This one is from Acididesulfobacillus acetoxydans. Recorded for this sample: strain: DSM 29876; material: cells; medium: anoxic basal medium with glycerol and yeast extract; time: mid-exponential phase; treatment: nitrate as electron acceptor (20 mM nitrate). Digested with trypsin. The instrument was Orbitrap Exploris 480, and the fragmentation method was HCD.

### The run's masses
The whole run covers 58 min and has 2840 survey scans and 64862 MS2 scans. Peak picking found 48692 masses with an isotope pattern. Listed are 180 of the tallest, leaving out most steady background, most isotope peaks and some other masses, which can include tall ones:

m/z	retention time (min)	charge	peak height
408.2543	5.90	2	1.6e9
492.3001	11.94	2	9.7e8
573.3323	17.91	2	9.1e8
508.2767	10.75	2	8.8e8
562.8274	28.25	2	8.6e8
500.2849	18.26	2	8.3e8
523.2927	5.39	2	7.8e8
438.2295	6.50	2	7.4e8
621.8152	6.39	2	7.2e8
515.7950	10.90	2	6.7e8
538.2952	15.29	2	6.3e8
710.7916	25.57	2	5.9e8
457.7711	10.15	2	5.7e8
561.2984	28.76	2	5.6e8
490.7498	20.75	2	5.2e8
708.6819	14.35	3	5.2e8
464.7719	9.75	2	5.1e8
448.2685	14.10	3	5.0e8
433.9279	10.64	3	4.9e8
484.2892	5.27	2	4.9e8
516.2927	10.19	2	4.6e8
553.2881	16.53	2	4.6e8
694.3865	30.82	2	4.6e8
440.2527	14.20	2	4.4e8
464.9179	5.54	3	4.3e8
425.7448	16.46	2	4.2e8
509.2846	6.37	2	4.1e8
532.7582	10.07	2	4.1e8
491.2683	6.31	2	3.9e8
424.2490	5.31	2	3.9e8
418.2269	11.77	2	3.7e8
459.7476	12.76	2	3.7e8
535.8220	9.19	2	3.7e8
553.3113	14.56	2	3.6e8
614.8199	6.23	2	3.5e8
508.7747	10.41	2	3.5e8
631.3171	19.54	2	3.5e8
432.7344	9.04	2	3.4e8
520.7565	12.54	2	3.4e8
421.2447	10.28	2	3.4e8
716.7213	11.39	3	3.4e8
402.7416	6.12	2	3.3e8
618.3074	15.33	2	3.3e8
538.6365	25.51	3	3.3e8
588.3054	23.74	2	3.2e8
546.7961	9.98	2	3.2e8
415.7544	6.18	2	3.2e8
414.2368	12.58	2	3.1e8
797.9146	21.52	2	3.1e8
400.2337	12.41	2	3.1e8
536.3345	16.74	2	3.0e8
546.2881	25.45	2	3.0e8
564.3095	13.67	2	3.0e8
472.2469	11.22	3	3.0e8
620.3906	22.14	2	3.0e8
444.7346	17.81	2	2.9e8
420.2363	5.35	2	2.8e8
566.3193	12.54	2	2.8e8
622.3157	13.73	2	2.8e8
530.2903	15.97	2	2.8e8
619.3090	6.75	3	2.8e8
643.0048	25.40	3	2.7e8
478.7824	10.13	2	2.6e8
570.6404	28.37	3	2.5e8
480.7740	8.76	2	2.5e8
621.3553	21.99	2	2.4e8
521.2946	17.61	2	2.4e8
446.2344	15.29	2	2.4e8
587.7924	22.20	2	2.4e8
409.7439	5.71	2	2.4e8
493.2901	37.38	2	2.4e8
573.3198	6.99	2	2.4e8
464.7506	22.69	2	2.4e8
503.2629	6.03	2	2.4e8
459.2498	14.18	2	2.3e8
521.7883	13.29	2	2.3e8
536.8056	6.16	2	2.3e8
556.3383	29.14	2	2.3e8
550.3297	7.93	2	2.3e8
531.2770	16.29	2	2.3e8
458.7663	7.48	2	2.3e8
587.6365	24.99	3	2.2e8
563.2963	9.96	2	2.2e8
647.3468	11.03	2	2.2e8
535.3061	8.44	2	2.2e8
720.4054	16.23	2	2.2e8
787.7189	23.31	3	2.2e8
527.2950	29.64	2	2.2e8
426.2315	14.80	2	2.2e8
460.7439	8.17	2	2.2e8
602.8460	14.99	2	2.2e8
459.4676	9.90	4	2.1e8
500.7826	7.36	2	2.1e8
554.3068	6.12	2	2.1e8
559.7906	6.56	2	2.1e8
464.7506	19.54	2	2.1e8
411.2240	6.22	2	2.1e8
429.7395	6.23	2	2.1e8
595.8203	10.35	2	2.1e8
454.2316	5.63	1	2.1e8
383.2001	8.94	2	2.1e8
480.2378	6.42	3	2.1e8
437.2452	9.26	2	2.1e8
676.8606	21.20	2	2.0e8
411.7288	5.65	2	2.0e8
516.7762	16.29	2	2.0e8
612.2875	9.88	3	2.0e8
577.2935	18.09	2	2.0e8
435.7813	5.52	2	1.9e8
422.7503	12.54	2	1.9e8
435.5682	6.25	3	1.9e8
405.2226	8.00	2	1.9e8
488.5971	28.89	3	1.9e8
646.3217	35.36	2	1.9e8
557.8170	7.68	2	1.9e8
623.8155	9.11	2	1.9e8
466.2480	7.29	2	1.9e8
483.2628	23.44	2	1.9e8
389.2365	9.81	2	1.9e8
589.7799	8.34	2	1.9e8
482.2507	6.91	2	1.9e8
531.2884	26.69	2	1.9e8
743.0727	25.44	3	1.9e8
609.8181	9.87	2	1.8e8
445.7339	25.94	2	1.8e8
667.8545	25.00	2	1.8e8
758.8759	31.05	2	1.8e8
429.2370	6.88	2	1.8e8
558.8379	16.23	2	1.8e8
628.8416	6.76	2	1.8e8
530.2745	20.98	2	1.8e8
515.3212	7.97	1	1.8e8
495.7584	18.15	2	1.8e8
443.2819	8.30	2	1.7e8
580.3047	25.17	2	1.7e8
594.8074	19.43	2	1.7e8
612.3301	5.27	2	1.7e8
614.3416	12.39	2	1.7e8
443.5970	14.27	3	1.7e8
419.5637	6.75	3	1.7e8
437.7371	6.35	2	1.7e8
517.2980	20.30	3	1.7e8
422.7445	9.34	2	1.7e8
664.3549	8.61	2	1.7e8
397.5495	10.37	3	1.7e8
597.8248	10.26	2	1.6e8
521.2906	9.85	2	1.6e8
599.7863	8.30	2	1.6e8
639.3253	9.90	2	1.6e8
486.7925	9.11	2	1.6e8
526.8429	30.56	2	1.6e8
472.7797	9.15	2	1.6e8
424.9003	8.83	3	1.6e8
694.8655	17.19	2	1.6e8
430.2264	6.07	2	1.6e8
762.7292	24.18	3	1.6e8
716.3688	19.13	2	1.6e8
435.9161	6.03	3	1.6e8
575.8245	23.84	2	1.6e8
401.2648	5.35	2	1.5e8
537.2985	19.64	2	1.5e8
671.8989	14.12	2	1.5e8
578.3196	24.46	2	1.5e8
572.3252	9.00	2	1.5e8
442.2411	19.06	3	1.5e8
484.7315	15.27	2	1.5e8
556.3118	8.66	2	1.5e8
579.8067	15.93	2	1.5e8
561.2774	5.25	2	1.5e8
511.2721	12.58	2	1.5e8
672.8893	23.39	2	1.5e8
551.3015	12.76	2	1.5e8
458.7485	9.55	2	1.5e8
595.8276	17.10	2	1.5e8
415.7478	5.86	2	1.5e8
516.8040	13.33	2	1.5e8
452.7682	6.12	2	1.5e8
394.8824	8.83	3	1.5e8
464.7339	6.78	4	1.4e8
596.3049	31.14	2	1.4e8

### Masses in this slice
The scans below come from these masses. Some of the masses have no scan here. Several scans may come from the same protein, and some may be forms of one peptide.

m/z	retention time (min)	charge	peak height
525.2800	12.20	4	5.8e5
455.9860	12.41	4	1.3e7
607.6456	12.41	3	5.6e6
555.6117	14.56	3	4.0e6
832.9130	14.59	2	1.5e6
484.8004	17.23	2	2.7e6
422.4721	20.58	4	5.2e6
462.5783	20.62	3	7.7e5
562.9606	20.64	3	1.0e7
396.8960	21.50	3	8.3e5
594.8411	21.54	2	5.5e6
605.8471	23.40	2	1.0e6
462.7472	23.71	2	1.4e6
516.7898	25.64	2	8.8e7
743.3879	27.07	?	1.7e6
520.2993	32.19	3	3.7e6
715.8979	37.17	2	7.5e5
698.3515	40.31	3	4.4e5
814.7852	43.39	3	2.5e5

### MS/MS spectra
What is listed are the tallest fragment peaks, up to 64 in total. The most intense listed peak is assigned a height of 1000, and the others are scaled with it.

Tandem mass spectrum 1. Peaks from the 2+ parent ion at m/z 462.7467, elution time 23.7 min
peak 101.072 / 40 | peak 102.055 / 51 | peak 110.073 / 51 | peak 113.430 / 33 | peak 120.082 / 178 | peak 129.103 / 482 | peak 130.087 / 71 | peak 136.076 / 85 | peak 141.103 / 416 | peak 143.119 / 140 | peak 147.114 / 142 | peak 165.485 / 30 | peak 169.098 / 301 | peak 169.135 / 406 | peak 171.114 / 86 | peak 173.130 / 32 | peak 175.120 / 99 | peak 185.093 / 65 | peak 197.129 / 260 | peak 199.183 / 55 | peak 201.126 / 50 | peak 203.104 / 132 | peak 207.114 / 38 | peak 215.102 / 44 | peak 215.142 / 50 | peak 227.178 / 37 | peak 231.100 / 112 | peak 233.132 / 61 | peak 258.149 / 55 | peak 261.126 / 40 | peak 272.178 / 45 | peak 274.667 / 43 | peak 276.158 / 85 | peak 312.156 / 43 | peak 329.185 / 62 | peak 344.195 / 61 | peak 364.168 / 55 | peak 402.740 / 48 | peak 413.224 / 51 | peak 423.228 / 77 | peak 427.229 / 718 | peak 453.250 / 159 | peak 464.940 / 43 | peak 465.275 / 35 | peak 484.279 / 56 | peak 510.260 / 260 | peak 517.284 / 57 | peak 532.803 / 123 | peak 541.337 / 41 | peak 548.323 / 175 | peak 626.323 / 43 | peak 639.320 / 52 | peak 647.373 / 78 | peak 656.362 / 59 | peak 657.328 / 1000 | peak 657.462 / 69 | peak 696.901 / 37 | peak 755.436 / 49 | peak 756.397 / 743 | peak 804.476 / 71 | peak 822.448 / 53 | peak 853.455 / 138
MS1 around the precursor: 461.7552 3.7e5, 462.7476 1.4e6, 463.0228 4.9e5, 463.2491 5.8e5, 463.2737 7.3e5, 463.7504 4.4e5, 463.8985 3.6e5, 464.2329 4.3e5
Matched peaks: y1 147.114, y2 276.158, y3 423.228, y4 510.260, y5 657.328, y6 756.397, y7 853.455, y7 2+ 427.229, b2 169.098, y1-H2O 129.103, y1-NH3 130.087, y2-H2O 258.149, y5-H2O 639.320, a2 141.103, int. PV-CO 169.135, int. PV 197.129, E immonium 102.055, F immonium 120.082
Potential peptides:
#1 APVFSFEK (prob. 99%)
Source protein: Carbamoyl phosphate synthase large chain (carB, A0A8S0X3P5)

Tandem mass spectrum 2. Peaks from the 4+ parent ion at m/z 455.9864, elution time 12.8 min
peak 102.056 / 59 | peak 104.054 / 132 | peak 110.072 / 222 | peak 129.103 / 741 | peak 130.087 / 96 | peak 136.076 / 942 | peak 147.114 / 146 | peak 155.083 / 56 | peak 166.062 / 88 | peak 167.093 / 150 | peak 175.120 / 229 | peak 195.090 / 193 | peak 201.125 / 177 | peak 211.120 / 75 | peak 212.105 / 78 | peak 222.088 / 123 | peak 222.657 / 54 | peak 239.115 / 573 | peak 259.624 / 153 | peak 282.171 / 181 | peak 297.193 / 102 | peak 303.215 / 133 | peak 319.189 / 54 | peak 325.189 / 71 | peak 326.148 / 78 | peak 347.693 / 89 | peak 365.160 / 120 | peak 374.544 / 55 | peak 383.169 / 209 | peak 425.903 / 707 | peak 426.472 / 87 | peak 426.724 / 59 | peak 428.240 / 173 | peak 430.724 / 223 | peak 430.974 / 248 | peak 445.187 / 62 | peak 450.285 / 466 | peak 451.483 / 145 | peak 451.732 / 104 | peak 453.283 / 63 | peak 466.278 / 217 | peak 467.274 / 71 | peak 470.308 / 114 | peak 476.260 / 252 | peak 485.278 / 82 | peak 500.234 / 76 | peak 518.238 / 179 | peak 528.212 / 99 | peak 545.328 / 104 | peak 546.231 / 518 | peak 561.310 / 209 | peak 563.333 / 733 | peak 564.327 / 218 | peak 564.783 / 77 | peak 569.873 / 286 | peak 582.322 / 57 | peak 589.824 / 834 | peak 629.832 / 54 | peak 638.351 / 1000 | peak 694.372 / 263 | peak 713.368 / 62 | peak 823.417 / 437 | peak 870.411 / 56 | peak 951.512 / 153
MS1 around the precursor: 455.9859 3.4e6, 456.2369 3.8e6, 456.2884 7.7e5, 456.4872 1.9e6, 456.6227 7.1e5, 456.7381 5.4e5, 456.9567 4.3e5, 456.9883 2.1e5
Matched peaks: y1 175.120, y2 303.215, y3 466.278, y4 563.333, y4 2+ 282.171, y5 694.372, y5 2+ 347.693, y6 823.417, y7 951.512, y7 2+ 476.260, y9 2+ 561.310, y9 3+ 374.544, y10 2+ 589.824, y11 2+ 638.351, y11 3+ 425.903, y15 4+ 430.724, b2 239.115, b3 326.148, b4 383.169, b5 546.231, b9 870.411, y11-NH3 2+ 629.832, b4-H2O 365.160, a2 211.120, a5 518.238, prec-H2O 4+ 451.483, prec-NH3 4+ 451.732, int. PG 155.083, int. PGG 212.105, int. PGGL 325.189, int. HSGY 445.187, int. PGGLK 453.283, E immonium 102.056, M immonium 104.054, H immonium 110.072, Y immonium 136.076, y15 4+ iso1 430.974
Potential peptides:
#1 THSGYPGGLKEMPYKR (prob. 99%)
Source protein: Large ribosomal subunit protein uL13 (rplM, A0A8S0XVB5)

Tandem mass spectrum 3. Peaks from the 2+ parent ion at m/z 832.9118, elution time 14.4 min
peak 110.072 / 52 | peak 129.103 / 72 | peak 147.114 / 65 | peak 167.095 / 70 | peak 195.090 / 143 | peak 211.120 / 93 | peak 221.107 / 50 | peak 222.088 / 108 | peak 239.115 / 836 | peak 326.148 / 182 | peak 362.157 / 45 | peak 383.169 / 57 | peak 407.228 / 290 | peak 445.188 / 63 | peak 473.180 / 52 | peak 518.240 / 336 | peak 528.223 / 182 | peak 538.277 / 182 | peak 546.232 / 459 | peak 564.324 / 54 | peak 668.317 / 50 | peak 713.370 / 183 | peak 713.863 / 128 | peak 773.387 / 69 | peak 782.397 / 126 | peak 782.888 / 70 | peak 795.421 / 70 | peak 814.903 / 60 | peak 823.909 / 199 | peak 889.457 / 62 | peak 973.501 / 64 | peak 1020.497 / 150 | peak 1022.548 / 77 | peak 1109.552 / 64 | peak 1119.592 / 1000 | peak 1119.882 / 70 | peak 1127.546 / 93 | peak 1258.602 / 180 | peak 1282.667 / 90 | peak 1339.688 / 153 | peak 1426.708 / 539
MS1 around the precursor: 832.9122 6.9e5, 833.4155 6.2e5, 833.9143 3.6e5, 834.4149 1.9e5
Relative to scan 2, this peptide measures about 156.11 Da lighter. Recurring here: that scan's b2, b3, b4 and b5. Moved by the same mass: that scan's y4 to 407.228 (y3 here), y5 to 538.277 (y4 here), y7 to 795.421 (y6 here).
Matched peaks: y1 147.114, y3 407.228, y4 538.277, y6 795.421, y9 1022.548, y10 1119.592, y11 1282.667, y12 1339.688, y13 1426.708, y13 2+ 713.863, y14 2+ 782.397, b2 239.115, b3 326.148, b4 383.169, b5 546.232, b11 1127.546, b12 1258.602, y1-H2O 129.103, y14-H2O 2+ 773.387, b2-H2O 221.107, b5-H2O 528.223, b11-H2O 1109.552, a2 211.120, a5 518.240, prec-H2O 2+ 823.909, int. HSGY 445.188, H immonium 110.072
Potential peptides:
#1 THSGYPGGLKEMPYK (prob. 99%)
Source protein: Large ribosomal subunit protein uL13 (rplM, A0A8S0XVB5)

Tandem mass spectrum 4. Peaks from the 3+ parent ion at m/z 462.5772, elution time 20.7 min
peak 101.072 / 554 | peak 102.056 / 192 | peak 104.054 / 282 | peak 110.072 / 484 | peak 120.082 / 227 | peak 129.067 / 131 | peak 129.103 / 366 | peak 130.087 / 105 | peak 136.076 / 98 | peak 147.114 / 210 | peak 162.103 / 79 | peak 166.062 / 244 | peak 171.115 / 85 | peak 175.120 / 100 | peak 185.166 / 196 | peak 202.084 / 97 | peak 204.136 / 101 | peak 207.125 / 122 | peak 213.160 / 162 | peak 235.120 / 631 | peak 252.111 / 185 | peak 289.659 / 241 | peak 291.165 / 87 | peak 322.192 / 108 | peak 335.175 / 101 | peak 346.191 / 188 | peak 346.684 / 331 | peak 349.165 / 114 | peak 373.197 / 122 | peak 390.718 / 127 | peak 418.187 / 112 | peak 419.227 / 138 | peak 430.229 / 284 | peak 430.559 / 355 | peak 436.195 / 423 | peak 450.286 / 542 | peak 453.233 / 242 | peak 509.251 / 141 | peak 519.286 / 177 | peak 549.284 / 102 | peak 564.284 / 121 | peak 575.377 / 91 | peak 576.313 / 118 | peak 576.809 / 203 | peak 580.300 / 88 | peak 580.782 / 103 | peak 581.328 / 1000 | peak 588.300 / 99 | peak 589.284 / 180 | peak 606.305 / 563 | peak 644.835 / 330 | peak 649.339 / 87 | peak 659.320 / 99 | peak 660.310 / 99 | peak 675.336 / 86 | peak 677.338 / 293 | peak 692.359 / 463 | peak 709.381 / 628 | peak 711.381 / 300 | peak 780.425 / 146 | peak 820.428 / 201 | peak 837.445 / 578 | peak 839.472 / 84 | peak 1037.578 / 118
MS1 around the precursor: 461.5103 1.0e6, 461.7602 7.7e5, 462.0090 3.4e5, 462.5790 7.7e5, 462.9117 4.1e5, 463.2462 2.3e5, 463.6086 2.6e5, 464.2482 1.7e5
Matched peaks: y1 147.114, y3 450.286, y4 581.328, y4 2+ 291.165, y5 709.381, y6 780.425, y6 2+ 390.718, y7 837.445, y7 2+ 419.227, y9 1037.578, y9 2+ 519.286, y10 2+ 576.313, y11 2+ 644.835, y11 3+ 430.229, b2 235.120, b3 349.165, b4 436.195, b5 549.284, b6 606.305, b7 677.338, y1-H2O 129.103, y1-NH3 130.087, y5-NH3 692.359, y5-NH3 2+ 346.684, y7-NH3 820.428, b4-H2O 418.187, b6-H2O 588.300, b6-NH3 589.284, b7-NH3 660.310, a2 207.125, int. GA 129.067, int. LG 171.115, int. NS 202.084, int. HN 252.111, Q immonium 101.072, M immonium 104.054, H immonium 110.072, F immonium 120.082, y11 3+ iso1 430.559
Potential peptides:
#1 PHNSLGAQMFRK (prob. 99%)
Source protein: Large ribosomal subunit protein uL13 (rplM, A0A8S0XVB5)

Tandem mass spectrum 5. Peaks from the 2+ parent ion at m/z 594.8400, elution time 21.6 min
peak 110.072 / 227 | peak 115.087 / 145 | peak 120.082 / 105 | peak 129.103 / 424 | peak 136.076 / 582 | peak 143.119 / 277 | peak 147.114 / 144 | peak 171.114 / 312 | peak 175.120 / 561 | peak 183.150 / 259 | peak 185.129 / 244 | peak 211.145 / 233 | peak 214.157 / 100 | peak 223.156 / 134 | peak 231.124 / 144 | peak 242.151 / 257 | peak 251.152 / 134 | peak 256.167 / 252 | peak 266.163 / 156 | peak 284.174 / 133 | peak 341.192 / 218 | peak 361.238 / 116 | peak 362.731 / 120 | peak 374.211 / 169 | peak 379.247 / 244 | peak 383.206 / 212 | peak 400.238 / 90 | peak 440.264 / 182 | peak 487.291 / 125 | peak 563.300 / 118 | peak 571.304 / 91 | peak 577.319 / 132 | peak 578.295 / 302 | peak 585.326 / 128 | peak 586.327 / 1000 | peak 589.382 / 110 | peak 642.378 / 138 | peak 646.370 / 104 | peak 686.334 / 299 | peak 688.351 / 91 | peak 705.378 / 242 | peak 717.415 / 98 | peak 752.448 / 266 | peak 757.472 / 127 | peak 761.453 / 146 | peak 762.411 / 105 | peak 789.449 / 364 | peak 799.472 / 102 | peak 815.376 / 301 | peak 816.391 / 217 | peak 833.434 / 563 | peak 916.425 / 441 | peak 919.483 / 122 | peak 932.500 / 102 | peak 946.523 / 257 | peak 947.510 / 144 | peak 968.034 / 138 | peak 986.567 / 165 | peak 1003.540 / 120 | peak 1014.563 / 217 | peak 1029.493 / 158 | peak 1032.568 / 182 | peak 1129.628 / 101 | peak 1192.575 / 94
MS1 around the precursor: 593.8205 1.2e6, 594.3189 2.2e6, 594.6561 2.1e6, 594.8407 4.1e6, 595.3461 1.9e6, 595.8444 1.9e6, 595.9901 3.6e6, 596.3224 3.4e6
Matched peaks: y1 175.120, y3 400.238, y7 919.483, y8 1032.568, b5 642.378, b6 789.449, b8 1014.563, y3-NH3 383.206, a6 761.453, a8 986.567, prec-NH3 2+ 586.327, F immonium 120.082
Potential peptides:
#1 RLMQIFPQR (prob. 99%)
Source protein: Large ribosomal subunit protein uL13 (rplM, A0A8S0XVB5)
Another precursor seems to contribute: KHIPIYLTEDMVGHK (3+), giving y1 147.114, b2 266.163, y2 284.174, b3 379.247, y4 440.264, y5 571.304, b5 589.382, y6 686.334, b6 752.448, y7 815.376, y8 916.425, y10 1192.575

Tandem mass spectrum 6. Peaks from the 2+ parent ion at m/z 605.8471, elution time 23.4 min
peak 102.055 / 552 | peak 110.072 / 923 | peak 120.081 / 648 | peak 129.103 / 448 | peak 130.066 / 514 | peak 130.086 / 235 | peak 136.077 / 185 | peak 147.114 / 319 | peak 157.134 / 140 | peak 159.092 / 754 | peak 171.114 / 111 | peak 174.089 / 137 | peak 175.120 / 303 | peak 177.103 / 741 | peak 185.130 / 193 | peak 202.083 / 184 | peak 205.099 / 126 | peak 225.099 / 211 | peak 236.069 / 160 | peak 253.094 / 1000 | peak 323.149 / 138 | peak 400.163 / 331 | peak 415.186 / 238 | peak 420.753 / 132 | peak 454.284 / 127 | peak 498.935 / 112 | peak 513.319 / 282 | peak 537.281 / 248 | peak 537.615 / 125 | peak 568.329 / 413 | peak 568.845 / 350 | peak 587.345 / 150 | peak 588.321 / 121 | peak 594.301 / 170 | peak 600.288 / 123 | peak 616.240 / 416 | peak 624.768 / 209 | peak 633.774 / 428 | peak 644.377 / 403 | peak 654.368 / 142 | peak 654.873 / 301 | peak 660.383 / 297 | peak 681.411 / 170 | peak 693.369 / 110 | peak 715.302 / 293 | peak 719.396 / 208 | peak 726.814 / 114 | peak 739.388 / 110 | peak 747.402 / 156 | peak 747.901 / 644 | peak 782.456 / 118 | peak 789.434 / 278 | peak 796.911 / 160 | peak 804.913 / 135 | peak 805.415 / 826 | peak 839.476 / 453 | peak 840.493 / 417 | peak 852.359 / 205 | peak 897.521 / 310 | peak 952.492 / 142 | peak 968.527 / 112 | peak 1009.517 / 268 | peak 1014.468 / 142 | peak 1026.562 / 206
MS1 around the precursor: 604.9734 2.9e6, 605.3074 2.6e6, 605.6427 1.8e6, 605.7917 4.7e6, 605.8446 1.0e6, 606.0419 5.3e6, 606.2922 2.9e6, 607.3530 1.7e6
Matched peaks: y1 175.120, y6 644.377, y8 840.493, y8 2+ 420.753, y9 897.521, y10 1026.562, b2 185.130, a2 157.134, E immonium 102.055
Potential peptides:
#1 LAEGPVGGELLR (prob. 90%)
Source protein: Carbamoyl phosphate synthase large chain (carB, A0A8S0X3P5)
Another precursor seems to contribute: DHFTDVHPTTDWEGTINHAVK (4+), giving y1 147.114, b2 253.094, b3 400.163, b5 616.240, y6 681.411, y7 782.456, y8 839.476, y9 968.527

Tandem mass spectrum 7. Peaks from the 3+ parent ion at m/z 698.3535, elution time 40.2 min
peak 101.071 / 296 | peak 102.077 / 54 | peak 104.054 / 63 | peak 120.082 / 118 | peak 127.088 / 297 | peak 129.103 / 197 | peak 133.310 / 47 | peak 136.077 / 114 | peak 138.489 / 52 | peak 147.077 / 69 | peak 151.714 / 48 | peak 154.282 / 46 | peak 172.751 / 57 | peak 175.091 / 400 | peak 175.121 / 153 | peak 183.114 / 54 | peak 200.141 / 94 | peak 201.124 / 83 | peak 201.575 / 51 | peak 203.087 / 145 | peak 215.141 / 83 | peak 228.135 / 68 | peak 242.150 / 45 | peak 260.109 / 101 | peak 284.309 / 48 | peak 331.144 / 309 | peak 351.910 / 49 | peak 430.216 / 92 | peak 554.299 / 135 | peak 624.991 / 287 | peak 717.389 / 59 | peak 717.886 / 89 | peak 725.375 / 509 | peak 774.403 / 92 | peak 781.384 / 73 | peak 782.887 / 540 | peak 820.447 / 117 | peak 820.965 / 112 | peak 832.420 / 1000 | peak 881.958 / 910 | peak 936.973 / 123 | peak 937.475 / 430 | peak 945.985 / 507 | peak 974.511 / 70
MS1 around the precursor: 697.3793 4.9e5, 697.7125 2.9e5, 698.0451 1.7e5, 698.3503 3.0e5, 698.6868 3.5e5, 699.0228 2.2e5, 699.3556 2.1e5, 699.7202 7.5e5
Matched peaks: y1 175.121, y8 2+ 554.299, y11 2+ 725.375, y12 2+ 782.887, y13 2+ 832.420, y14 2+ 881.958, y15 2+ 945.985, b2 203.087, b3 331.144, b4 430.216, y15-H2O 2+ 936.973, y15-NH3 2+ 937.475, a2 175.091, int. QV-CO 200.141, int. QV 228.135, int. MQ 260.109, Q immonium 101.071, M immonium 104.054, Y immonium 136.077, Q immonium iso1 102.077
Potential peptides:
#1 AMQVVDNLDELEEYLRR (prob. 90%)
Source protein: Carbamoyl phosphate synthase large chain (carB, A0A8S0X3P5)

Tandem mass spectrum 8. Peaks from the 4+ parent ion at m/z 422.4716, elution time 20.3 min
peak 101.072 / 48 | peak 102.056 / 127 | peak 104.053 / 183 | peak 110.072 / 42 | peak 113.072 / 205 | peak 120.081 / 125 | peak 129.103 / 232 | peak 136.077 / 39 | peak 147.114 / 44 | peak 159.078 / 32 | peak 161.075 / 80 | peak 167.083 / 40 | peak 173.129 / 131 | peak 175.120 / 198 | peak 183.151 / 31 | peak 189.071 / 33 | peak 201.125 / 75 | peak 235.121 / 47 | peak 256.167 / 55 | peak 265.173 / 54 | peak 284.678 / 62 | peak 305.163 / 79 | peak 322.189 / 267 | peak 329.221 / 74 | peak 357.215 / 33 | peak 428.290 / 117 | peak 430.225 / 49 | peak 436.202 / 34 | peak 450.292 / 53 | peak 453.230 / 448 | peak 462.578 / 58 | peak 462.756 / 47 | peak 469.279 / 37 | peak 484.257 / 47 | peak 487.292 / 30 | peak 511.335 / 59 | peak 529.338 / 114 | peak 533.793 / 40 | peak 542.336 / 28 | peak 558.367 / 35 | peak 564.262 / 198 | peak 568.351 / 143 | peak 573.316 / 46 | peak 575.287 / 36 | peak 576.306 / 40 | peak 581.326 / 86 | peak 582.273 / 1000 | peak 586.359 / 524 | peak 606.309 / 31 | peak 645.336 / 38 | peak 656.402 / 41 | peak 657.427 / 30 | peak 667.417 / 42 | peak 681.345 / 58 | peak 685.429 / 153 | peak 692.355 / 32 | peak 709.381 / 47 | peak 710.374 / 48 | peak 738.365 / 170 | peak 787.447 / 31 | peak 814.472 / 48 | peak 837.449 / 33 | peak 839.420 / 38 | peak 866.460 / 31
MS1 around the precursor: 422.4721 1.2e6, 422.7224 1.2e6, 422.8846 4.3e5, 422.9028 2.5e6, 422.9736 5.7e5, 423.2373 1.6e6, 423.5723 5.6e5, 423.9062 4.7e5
Compared with scan 4, this peptide measures about 301.15 Da heavier. Shared peaks include scan 4's y1, y3, y4, y5, y7, y10 2+ and y11 3+.
Matched peaks: y1 147.114, y3 450.292, y4 581.326, y5 709.381, y7 837.449, y10 2+ 576.306, y11 3+ 430.225, y12 3+ 462.578, b2 189.071, y1-H2O 129.103, y5-NH3 692.355, a2 161.075, Q immonium 101.072, M immonium 104.053, H immonium 110.072, F immonium 120.081
Potential peptides:
#1 GMLPHNSLGAQMFRK (prob. 90%)
Source protein: Large ribosomal subunit protein uL13 (rplM, A0A8S0XVB5)

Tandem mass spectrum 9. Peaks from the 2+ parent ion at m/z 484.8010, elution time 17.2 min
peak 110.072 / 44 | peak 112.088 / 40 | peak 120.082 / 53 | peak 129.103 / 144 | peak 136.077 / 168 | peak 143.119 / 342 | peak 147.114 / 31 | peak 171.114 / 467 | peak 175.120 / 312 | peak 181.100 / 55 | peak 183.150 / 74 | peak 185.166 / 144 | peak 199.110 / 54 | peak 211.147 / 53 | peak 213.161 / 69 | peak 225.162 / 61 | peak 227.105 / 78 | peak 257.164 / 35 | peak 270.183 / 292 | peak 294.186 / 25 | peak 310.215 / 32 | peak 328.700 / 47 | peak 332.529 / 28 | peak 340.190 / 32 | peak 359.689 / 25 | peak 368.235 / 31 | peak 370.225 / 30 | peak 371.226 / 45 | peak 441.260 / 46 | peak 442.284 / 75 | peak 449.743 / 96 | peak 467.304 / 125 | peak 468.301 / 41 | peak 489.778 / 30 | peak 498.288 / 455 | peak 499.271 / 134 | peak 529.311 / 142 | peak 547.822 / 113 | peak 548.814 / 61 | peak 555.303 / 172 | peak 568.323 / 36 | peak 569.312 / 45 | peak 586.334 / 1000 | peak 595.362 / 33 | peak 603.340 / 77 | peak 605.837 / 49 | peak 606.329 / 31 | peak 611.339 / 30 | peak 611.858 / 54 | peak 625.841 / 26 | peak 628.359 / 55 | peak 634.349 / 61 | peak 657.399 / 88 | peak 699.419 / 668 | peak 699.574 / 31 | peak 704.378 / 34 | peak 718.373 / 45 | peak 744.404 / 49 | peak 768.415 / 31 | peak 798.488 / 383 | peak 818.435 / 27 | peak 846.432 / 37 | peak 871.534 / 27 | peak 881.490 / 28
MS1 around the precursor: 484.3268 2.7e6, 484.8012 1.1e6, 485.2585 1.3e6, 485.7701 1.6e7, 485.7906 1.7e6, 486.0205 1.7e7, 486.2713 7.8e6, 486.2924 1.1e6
Matched peaks: y1 175.120, y4 442.284, y5 529.311, y6 586.334, y7 699.419, y8 798.488, b2 171.114, b3 270.183, y3-NH3 368.235, y6-H2O 568.323, y6-NH3 569.312, a2 143.119, int. PI-CO 183.150, int. VL-CO 185.166, int. PI 211.147, int. VL 213.161, R-NH3 immonium 112.088
Potential peptides:
#1 AVVLGSGPIR (prob. 99%)
Source protein: Carbamoyl phosphate synthase large chain (carB, A0A8S0X3P5)
Another precursor seems to contribute: RVGGANYQVPIEVRPER (4+), giving b4 370.225, b5 441.260, b6 555.303, b8 846.432

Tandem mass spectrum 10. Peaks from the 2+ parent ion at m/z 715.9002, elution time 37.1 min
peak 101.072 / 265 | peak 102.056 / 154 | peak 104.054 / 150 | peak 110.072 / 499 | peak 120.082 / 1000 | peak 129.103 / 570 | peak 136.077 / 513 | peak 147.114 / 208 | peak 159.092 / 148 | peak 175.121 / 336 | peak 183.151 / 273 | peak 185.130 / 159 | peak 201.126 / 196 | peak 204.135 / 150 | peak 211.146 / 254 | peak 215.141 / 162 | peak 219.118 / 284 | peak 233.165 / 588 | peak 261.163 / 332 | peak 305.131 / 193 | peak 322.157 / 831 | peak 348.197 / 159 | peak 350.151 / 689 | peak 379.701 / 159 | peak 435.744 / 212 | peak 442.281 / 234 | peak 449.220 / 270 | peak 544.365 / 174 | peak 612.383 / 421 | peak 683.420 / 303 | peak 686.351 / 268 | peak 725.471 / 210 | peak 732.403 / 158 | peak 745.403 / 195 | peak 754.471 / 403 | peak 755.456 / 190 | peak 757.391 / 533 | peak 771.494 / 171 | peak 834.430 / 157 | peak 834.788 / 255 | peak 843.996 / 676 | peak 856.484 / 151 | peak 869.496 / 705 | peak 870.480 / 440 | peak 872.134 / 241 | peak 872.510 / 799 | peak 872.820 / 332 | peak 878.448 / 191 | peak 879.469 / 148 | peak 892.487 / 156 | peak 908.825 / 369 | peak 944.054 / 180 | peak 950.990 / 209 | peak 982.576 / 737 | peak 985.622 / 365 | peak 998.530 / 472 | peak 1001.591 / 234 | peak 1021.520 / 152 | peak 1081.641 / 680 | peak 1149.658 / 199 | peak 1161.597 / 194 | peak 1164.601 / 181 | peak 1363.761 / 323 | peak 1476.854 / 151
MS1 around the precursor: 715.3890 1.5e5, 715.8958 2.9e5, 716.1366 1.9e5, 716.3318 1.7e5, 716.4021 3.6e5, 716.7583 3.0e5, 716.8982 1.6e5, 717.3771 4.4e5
Matched peaks: y1 175.121, y4 442.281, y6 612.383, y7 683.420, y8 754.471, y9 869.496, y10 982.576, y11 1081.641, b2 350.151, b3 449.220, a2 322.157, Y immonium 136.077, W immonium 159.092
Potential peptides:
#1 WYVIDAAGLPLGR (prob. 99%)
Source protein: Large ribosomal subunit protein uL13 (rplM, A0A8S0XVB5)
Another precursor seems to contribute: RGETLEALQYLTNLAVAKR (3+), giving b6 686.351, b7 757.391, y9 985.622, b9 998.530, b10 1161.597

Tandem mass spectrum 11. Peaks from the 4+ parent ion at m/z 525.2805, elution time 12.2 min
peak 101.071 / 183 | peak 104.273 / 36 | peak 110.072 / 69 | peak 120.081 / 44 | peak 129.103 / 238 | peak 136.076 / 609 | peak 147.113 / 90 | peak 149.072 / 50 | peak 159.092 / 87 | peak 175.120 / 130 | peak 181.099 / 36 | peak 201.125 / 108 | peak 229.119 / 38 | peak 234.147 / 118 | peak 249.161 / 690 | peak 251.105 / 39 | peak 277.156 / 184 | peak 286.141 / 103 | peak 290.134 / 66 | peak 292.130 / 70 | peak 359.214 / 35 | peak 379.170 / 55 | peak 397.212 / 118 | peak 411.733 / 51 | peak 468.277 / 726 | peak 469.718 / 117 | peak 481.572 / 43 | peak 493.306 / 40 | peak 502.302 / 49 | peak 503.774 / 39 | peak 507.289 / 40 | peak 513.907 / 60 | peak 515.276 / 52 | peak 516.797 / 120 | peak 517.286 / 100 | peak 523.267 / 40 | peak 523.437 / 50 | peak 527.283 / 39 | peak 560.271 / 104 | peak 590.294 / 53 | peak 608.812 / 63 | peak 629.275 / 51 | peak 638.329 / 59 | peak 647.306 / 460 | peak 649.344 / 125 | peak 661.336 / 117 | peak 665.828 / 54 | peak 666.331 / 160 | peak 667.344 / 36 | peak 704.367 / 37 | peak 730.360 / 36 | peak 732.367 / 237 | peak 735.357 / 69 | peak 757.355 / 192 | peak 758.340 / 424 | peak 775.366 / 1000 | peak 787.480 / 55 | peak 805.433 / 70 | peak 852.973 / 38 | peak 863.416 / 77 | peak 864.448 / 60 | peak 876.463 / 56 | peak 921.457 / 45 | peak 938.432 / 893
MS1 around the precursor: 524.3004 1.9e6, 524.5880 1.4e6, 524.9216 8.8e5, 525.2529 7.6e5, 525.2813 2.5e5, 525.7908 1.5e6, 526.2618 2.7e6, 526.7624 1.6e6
Matched peaks: y1 147.113, y5 502.302, y6 704.367, y9 2+ 515.276, b6 629.275, y1-H2O 129.103, a2 101.071, H immonium 110.072, W immonium 159.092
Potential peptides:
#1 GAEHPHLAQKPEVW[Oxidation]AVQGK (prob. 25%)
Source protein: Large ribosomal subunit protein uL13 (rplM, A0A8S0XVB5), if the peptide is right

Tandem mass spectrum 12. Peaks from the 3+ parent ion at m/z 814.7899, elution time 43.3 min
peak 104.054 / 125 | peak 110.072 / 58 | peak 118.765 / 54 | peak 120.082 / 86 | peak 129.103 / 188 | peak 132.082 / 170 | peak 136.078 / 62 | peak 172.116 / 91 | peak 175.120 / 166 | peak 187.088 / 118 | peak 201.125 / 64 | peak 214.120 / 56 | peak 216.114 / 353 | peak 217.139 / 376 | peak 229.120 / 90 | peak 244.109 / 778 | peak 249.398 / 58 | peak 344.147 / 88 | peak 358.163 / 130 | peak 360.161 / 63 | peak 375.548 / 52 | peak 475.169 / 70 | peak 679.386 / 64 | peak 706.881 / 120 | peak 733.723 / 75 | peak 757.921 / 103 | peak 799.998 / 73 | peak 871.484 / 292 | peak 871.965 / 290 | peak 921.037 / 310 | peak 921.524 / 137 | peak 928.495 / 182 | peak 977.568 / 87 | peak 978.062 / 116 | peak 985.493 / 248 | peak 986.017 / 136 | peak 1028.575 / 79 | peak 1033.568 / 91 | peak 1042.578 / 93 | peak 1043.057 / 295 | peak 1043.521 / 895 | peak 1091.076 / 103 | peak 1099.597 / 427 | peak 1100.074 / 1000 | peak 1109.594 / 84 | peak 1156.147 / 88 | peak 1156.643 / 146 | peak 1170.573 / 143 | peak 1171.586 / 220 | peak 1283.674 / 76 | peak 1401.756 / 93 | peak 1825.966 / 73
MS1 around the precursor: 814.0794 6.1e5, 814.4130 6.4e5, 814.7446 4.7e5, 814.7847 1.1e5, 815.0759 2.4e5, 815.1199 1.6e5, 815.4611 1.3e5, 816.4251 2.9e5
Matched peaks: y13 1401.756, y14 2+ 757.921, y16 2+ 871.484, y17 2+ 921.037, y18 2+ 977.568, y20 2+ 1099.597, y21 2+ 1156.147, b3 360.161, b8 928.495, y1-H2O 129.103, y2-NH3 201.125, y19-NH3 2+ 1033.568, y20-NH3 2+ 1091.076, a2 217.139, int. LDE 358.163, M immonium 104.054, y18 2+ iso1 978.062, y21 2+ iso1 1156.643
Potential peptides:
#1 MLDELVNLIADLKEKEAVEAAK (prob. 90%)
Source protein: Cobalamin (Vitamin B12)-binding domain protein (DEACI_1424, A0A8S0WX69)

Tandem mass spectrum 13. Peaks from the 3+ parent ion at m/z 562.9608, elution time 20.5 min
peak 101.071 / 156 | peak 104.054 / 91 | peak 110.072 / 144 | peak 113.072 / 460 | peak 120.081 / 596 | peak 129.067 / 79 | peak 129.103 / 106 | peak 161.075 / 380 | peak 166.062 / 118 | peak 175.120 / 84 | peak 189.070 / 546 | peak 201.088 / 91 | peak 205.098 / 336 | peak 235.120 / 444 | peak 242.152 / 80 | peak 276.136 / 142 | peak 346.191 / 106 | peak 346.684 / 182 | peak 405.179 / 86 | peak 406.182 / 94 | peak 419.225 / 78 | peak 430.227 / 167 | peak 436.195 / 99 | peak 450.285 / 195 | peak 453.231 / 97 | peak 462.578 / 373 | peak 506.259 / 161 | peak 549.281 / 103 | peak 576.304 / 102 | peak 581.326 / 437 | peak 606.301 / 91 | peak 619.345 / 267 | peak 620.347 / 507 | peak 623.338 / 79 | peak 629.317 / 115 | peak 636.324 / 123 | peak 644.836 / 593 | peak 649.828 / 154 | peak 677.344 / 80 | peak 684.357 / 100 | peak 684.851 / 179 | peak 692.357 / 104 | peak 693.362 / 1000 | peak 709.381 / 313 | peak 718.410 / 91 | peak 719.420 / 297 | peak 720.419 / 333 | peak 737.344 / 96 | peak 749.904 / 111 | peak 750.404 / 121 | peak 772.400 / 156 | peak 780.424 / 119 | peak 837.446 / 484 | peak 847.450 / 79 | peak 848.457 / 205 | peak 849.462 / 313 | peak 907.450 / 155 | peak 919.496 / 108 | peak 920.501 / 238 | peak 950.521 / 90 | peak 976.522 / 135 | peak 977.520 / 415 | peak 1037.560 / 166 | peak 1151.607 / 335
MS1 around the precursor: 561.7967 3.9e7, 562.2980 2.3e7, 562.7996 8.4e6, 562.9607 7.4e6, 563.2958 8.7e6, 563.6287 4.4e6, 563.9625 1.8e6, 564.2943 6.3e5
The same neutral mass as scan 8, at another charge and at about the same time. Recurring here: that scan's b2, y3, y4, y5, y7, y10 2+ and y12 3+.
Matched peaks: y3 450.285, y4 581.326, y5 709.381, y6 780.424, y7 837.446, y7 2+ 419.225, y8 950.521, y9 1037.560, y10 1151.607, y10 2+ 576.304, y11 2+ 644.836, y12 2+ 693.362, y12 3+ 462.578, y13 2+ 749.904, b2 189.070, b7 737.344, b9 907.450, y1-H2O 129.103, y5-NH3 692.357, y5-NH3 2+ 346.684, y11-NH3 2+ 636.324, y12-H2O 2+ 684.357, y12-NH3 2+ 684.851, a2 161.075, int. GA 129.067, int. PH 235.120, int. LGA 242.152, int. PHNS 436.195, int. PHNSL 549.281, int. PHNSLG 606.301, Q immonium 101.071, M immonium 104.054, H immonium 110.072, F immonium 120.081, y13 2+ iso1 750.404
Potential peptides:
#1 GMLPHNSLGAQMFRK (prob. 99%)
Source protein: Large ribosomal subunit protein uL13 (rplM, A0A8S0XVB5)
Another precursor seems to contribute: FGAEVLETTR (2+), giving y1 175.120, b2 205.098, b3 276.136, b4 405.179, y4 506.259, y5 619.345, y6 718.410

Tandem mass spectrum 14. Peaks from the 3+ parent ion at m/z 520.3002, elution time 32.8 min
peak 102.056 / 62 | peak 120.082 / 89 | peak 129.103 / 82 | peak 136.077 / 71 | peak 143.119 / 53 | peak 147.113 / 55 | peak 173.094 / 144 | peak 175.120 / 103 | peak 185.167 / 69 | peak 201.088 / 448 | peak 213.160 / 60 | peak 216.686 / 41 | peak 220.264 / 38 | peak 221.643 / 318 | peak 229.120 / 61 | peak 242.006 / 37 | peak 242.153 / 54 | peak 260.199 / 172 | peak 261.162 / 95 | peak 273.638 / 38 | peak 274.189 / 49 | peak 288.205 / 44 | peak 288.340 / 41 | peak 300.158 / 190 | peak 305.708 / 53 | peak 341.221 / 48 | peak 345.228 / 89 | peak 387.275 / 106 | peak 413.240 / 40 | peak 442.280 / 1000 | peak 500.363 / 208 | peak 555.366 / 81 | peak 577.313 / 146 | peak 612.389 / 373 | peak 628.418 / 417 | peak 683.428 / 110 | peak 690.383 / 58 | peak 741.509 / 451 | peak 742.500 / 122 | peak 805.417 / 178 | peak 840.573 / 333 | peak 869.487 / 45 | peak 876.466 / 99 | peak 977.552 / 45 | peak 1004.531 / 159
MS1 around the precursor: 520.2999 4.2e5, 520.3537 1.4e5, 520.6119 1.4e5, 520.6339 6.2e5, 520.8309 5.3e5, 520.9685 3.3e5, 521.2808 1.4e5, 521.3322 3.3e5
Compared with scan 10, the neutral mass is about 128.09 Da heavier. The peaks in common include that scan's y1, y4, y6, y7 and y9. Moved by the same mass: scan 10's b3 to 577.313 (b4 here).
Matched peaks: y1 175.120, y3 345.228, y4 442.280, y4 2+ 221.643, y5 555.366, y6 612.389, y7 683.428, y9 869.487, b4 577.313, b6 805.417, b7 876.466, b9 1004.531, int. VI-CO 185.167, int. VI 213.160, int. ID 229.120, int. AGL 242.153, Y immonium 136.077
Potential peptides:
#1 KWYVIDAAGLPLGR (prob. 99%)
Source protein: Large ribosomal subunit protein uL13 (rplM, A0A8S0XVB5)
Another precursor seems to contribute: AEVLQILVR (2+), giving b2 201.088, y2 274.189, b3 300.158, y3 387.275, b4 413.240, y5 628.418, y7 840.573

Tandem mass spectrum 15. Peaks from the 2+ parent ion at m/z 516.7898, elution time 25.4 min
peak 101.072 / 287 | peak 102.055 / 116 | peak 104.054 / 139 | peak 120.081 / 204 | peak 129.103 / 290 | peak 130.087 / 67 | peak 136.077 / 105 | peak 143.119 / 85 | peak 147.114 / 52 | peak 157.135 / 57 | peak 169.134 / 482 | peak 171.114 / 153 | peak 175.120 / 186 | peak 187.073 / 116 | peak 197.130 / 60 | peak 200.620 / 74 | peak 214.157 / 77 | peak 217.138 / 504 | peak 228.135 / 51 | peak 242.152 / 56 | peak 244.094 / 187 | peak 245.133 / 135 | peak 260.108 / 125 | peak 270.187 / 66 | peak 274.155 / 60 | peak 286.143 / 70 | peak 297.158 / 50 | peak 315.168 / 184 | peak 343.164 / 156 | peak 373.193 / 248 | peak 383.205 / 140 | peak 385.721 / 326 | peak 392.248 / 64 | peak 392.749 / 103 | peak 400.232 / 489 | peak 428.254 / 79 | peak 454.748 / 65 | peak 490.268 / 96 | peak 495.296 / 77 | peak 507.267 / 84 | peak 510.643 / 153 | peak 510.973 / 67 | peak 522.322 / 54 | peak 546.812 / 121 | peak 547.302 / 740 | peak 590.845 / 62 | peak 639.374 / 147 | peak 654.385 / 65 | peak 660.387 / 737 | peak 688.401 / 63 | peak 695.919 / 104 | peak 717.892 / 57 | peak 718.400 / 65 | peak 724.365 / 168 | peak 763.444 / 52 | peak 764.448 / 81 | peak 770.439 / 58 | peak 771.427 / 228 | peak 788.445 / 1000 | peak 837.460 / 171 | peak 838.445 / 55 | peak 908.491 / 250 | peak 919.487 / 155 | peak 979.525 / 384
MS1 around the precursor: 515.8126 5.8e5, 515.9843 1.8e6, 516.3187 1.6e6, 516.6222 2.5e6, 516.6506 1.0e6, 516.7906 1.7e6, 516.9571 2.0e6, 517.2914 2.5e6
Relative to scan 5, the neutral mass is about 156.10 Da lighter. Recurring here: scan 5's y1, y3 and y7.
Matched peaks: y1 175.120, y3 400.232, y4 547.302, y4 2+ 274.155, y5 660.387, y6 788.445, y7 919.487, b2 245.133, b3 373.193, y3-NH3 383.205, y6-NH3 771.427, a2 217.138, int. QI-CO 214.157, int. QI 242.152, int. MQ 260.108, Q immonium 101.072, M immonium 104.054, F immonium 120.081
Potential peptides:
#1 LMQIFPQR (prob. 99%)
Source protein: Large ribosomal subunit protein uL13 (rplM, A0A8S0XVB5)
Another precursor seems to contribute: IGEGVIAALNDKGYK (3+), giving y1 147.114, b2 171.114, y4 495.296, y6 724.365, y8 908.491, y9 979.525

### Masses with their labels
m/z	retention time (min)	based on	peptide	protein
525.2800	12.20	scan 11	GAEHPHLAQKPEVW[Oxidation]AVQGK (only a guess)	rplM, if the peptide is right
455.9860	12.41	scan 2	THSGYPGGLKEMPYKR	rplM
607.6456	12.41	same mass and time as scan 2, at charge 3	THSGYPGGLKEMPYKR	rplM
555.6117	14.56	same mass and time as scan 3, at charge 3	THSGYPGGLKEMPYK	rplM
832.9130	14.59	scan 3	THSGYPGGLKEMPYK	rplM
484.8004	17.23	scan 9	AVVLGSGPIR	carB
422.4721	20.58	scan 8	GMLPHNSLGAQMFRK	rplM
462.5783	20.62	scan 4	PHNSLGAQMFRK	rplM
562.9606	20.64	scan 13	GMLPHNSLGAQMFRK	rplM
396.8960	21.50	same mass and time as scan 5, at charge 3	RLMQIFPQR	rplM
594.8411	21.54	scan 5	RLMQIFPQR	rplM
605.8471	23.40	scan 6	LAEGPVGGELLR	carB
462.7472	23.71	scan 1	APVFSFEK	carB
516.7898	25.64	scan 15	LMQIFPQR	rplM
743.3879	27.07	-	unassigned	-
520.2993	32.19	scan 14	KWYVIDAAGLPLGR	rplM
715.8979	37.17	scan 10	WYVIDAAGLPLGR	rplM
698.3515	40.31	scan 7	AMQVVDNLDELEEYLRR	carB
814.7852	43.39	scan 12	MLDELVNLIADLKEKEAVEAAK	Cobalamin (Vitamin B12)-binding domain protein (A0A8S0WX69)

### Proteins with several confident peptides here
- Scans 1, 6, 7 and 9: 4 peptides of Carbamoyl phosphate synthase large chain (carB, A0A8S0X3P5). These scans cover residues 472-483, 554-563, 716-732 and 885-892 of its 1065 residues.
- Scans 2, 3, 4, 5, 8, 10, 13, 14 and 15: 8 peptides of Large ribosomal subunit protein uL13 (rplM, A0A8S0XVB5). These scans cover residues 14-27, 76-99 and 107-121 of its 150 residues. Scan 11 may belong here too.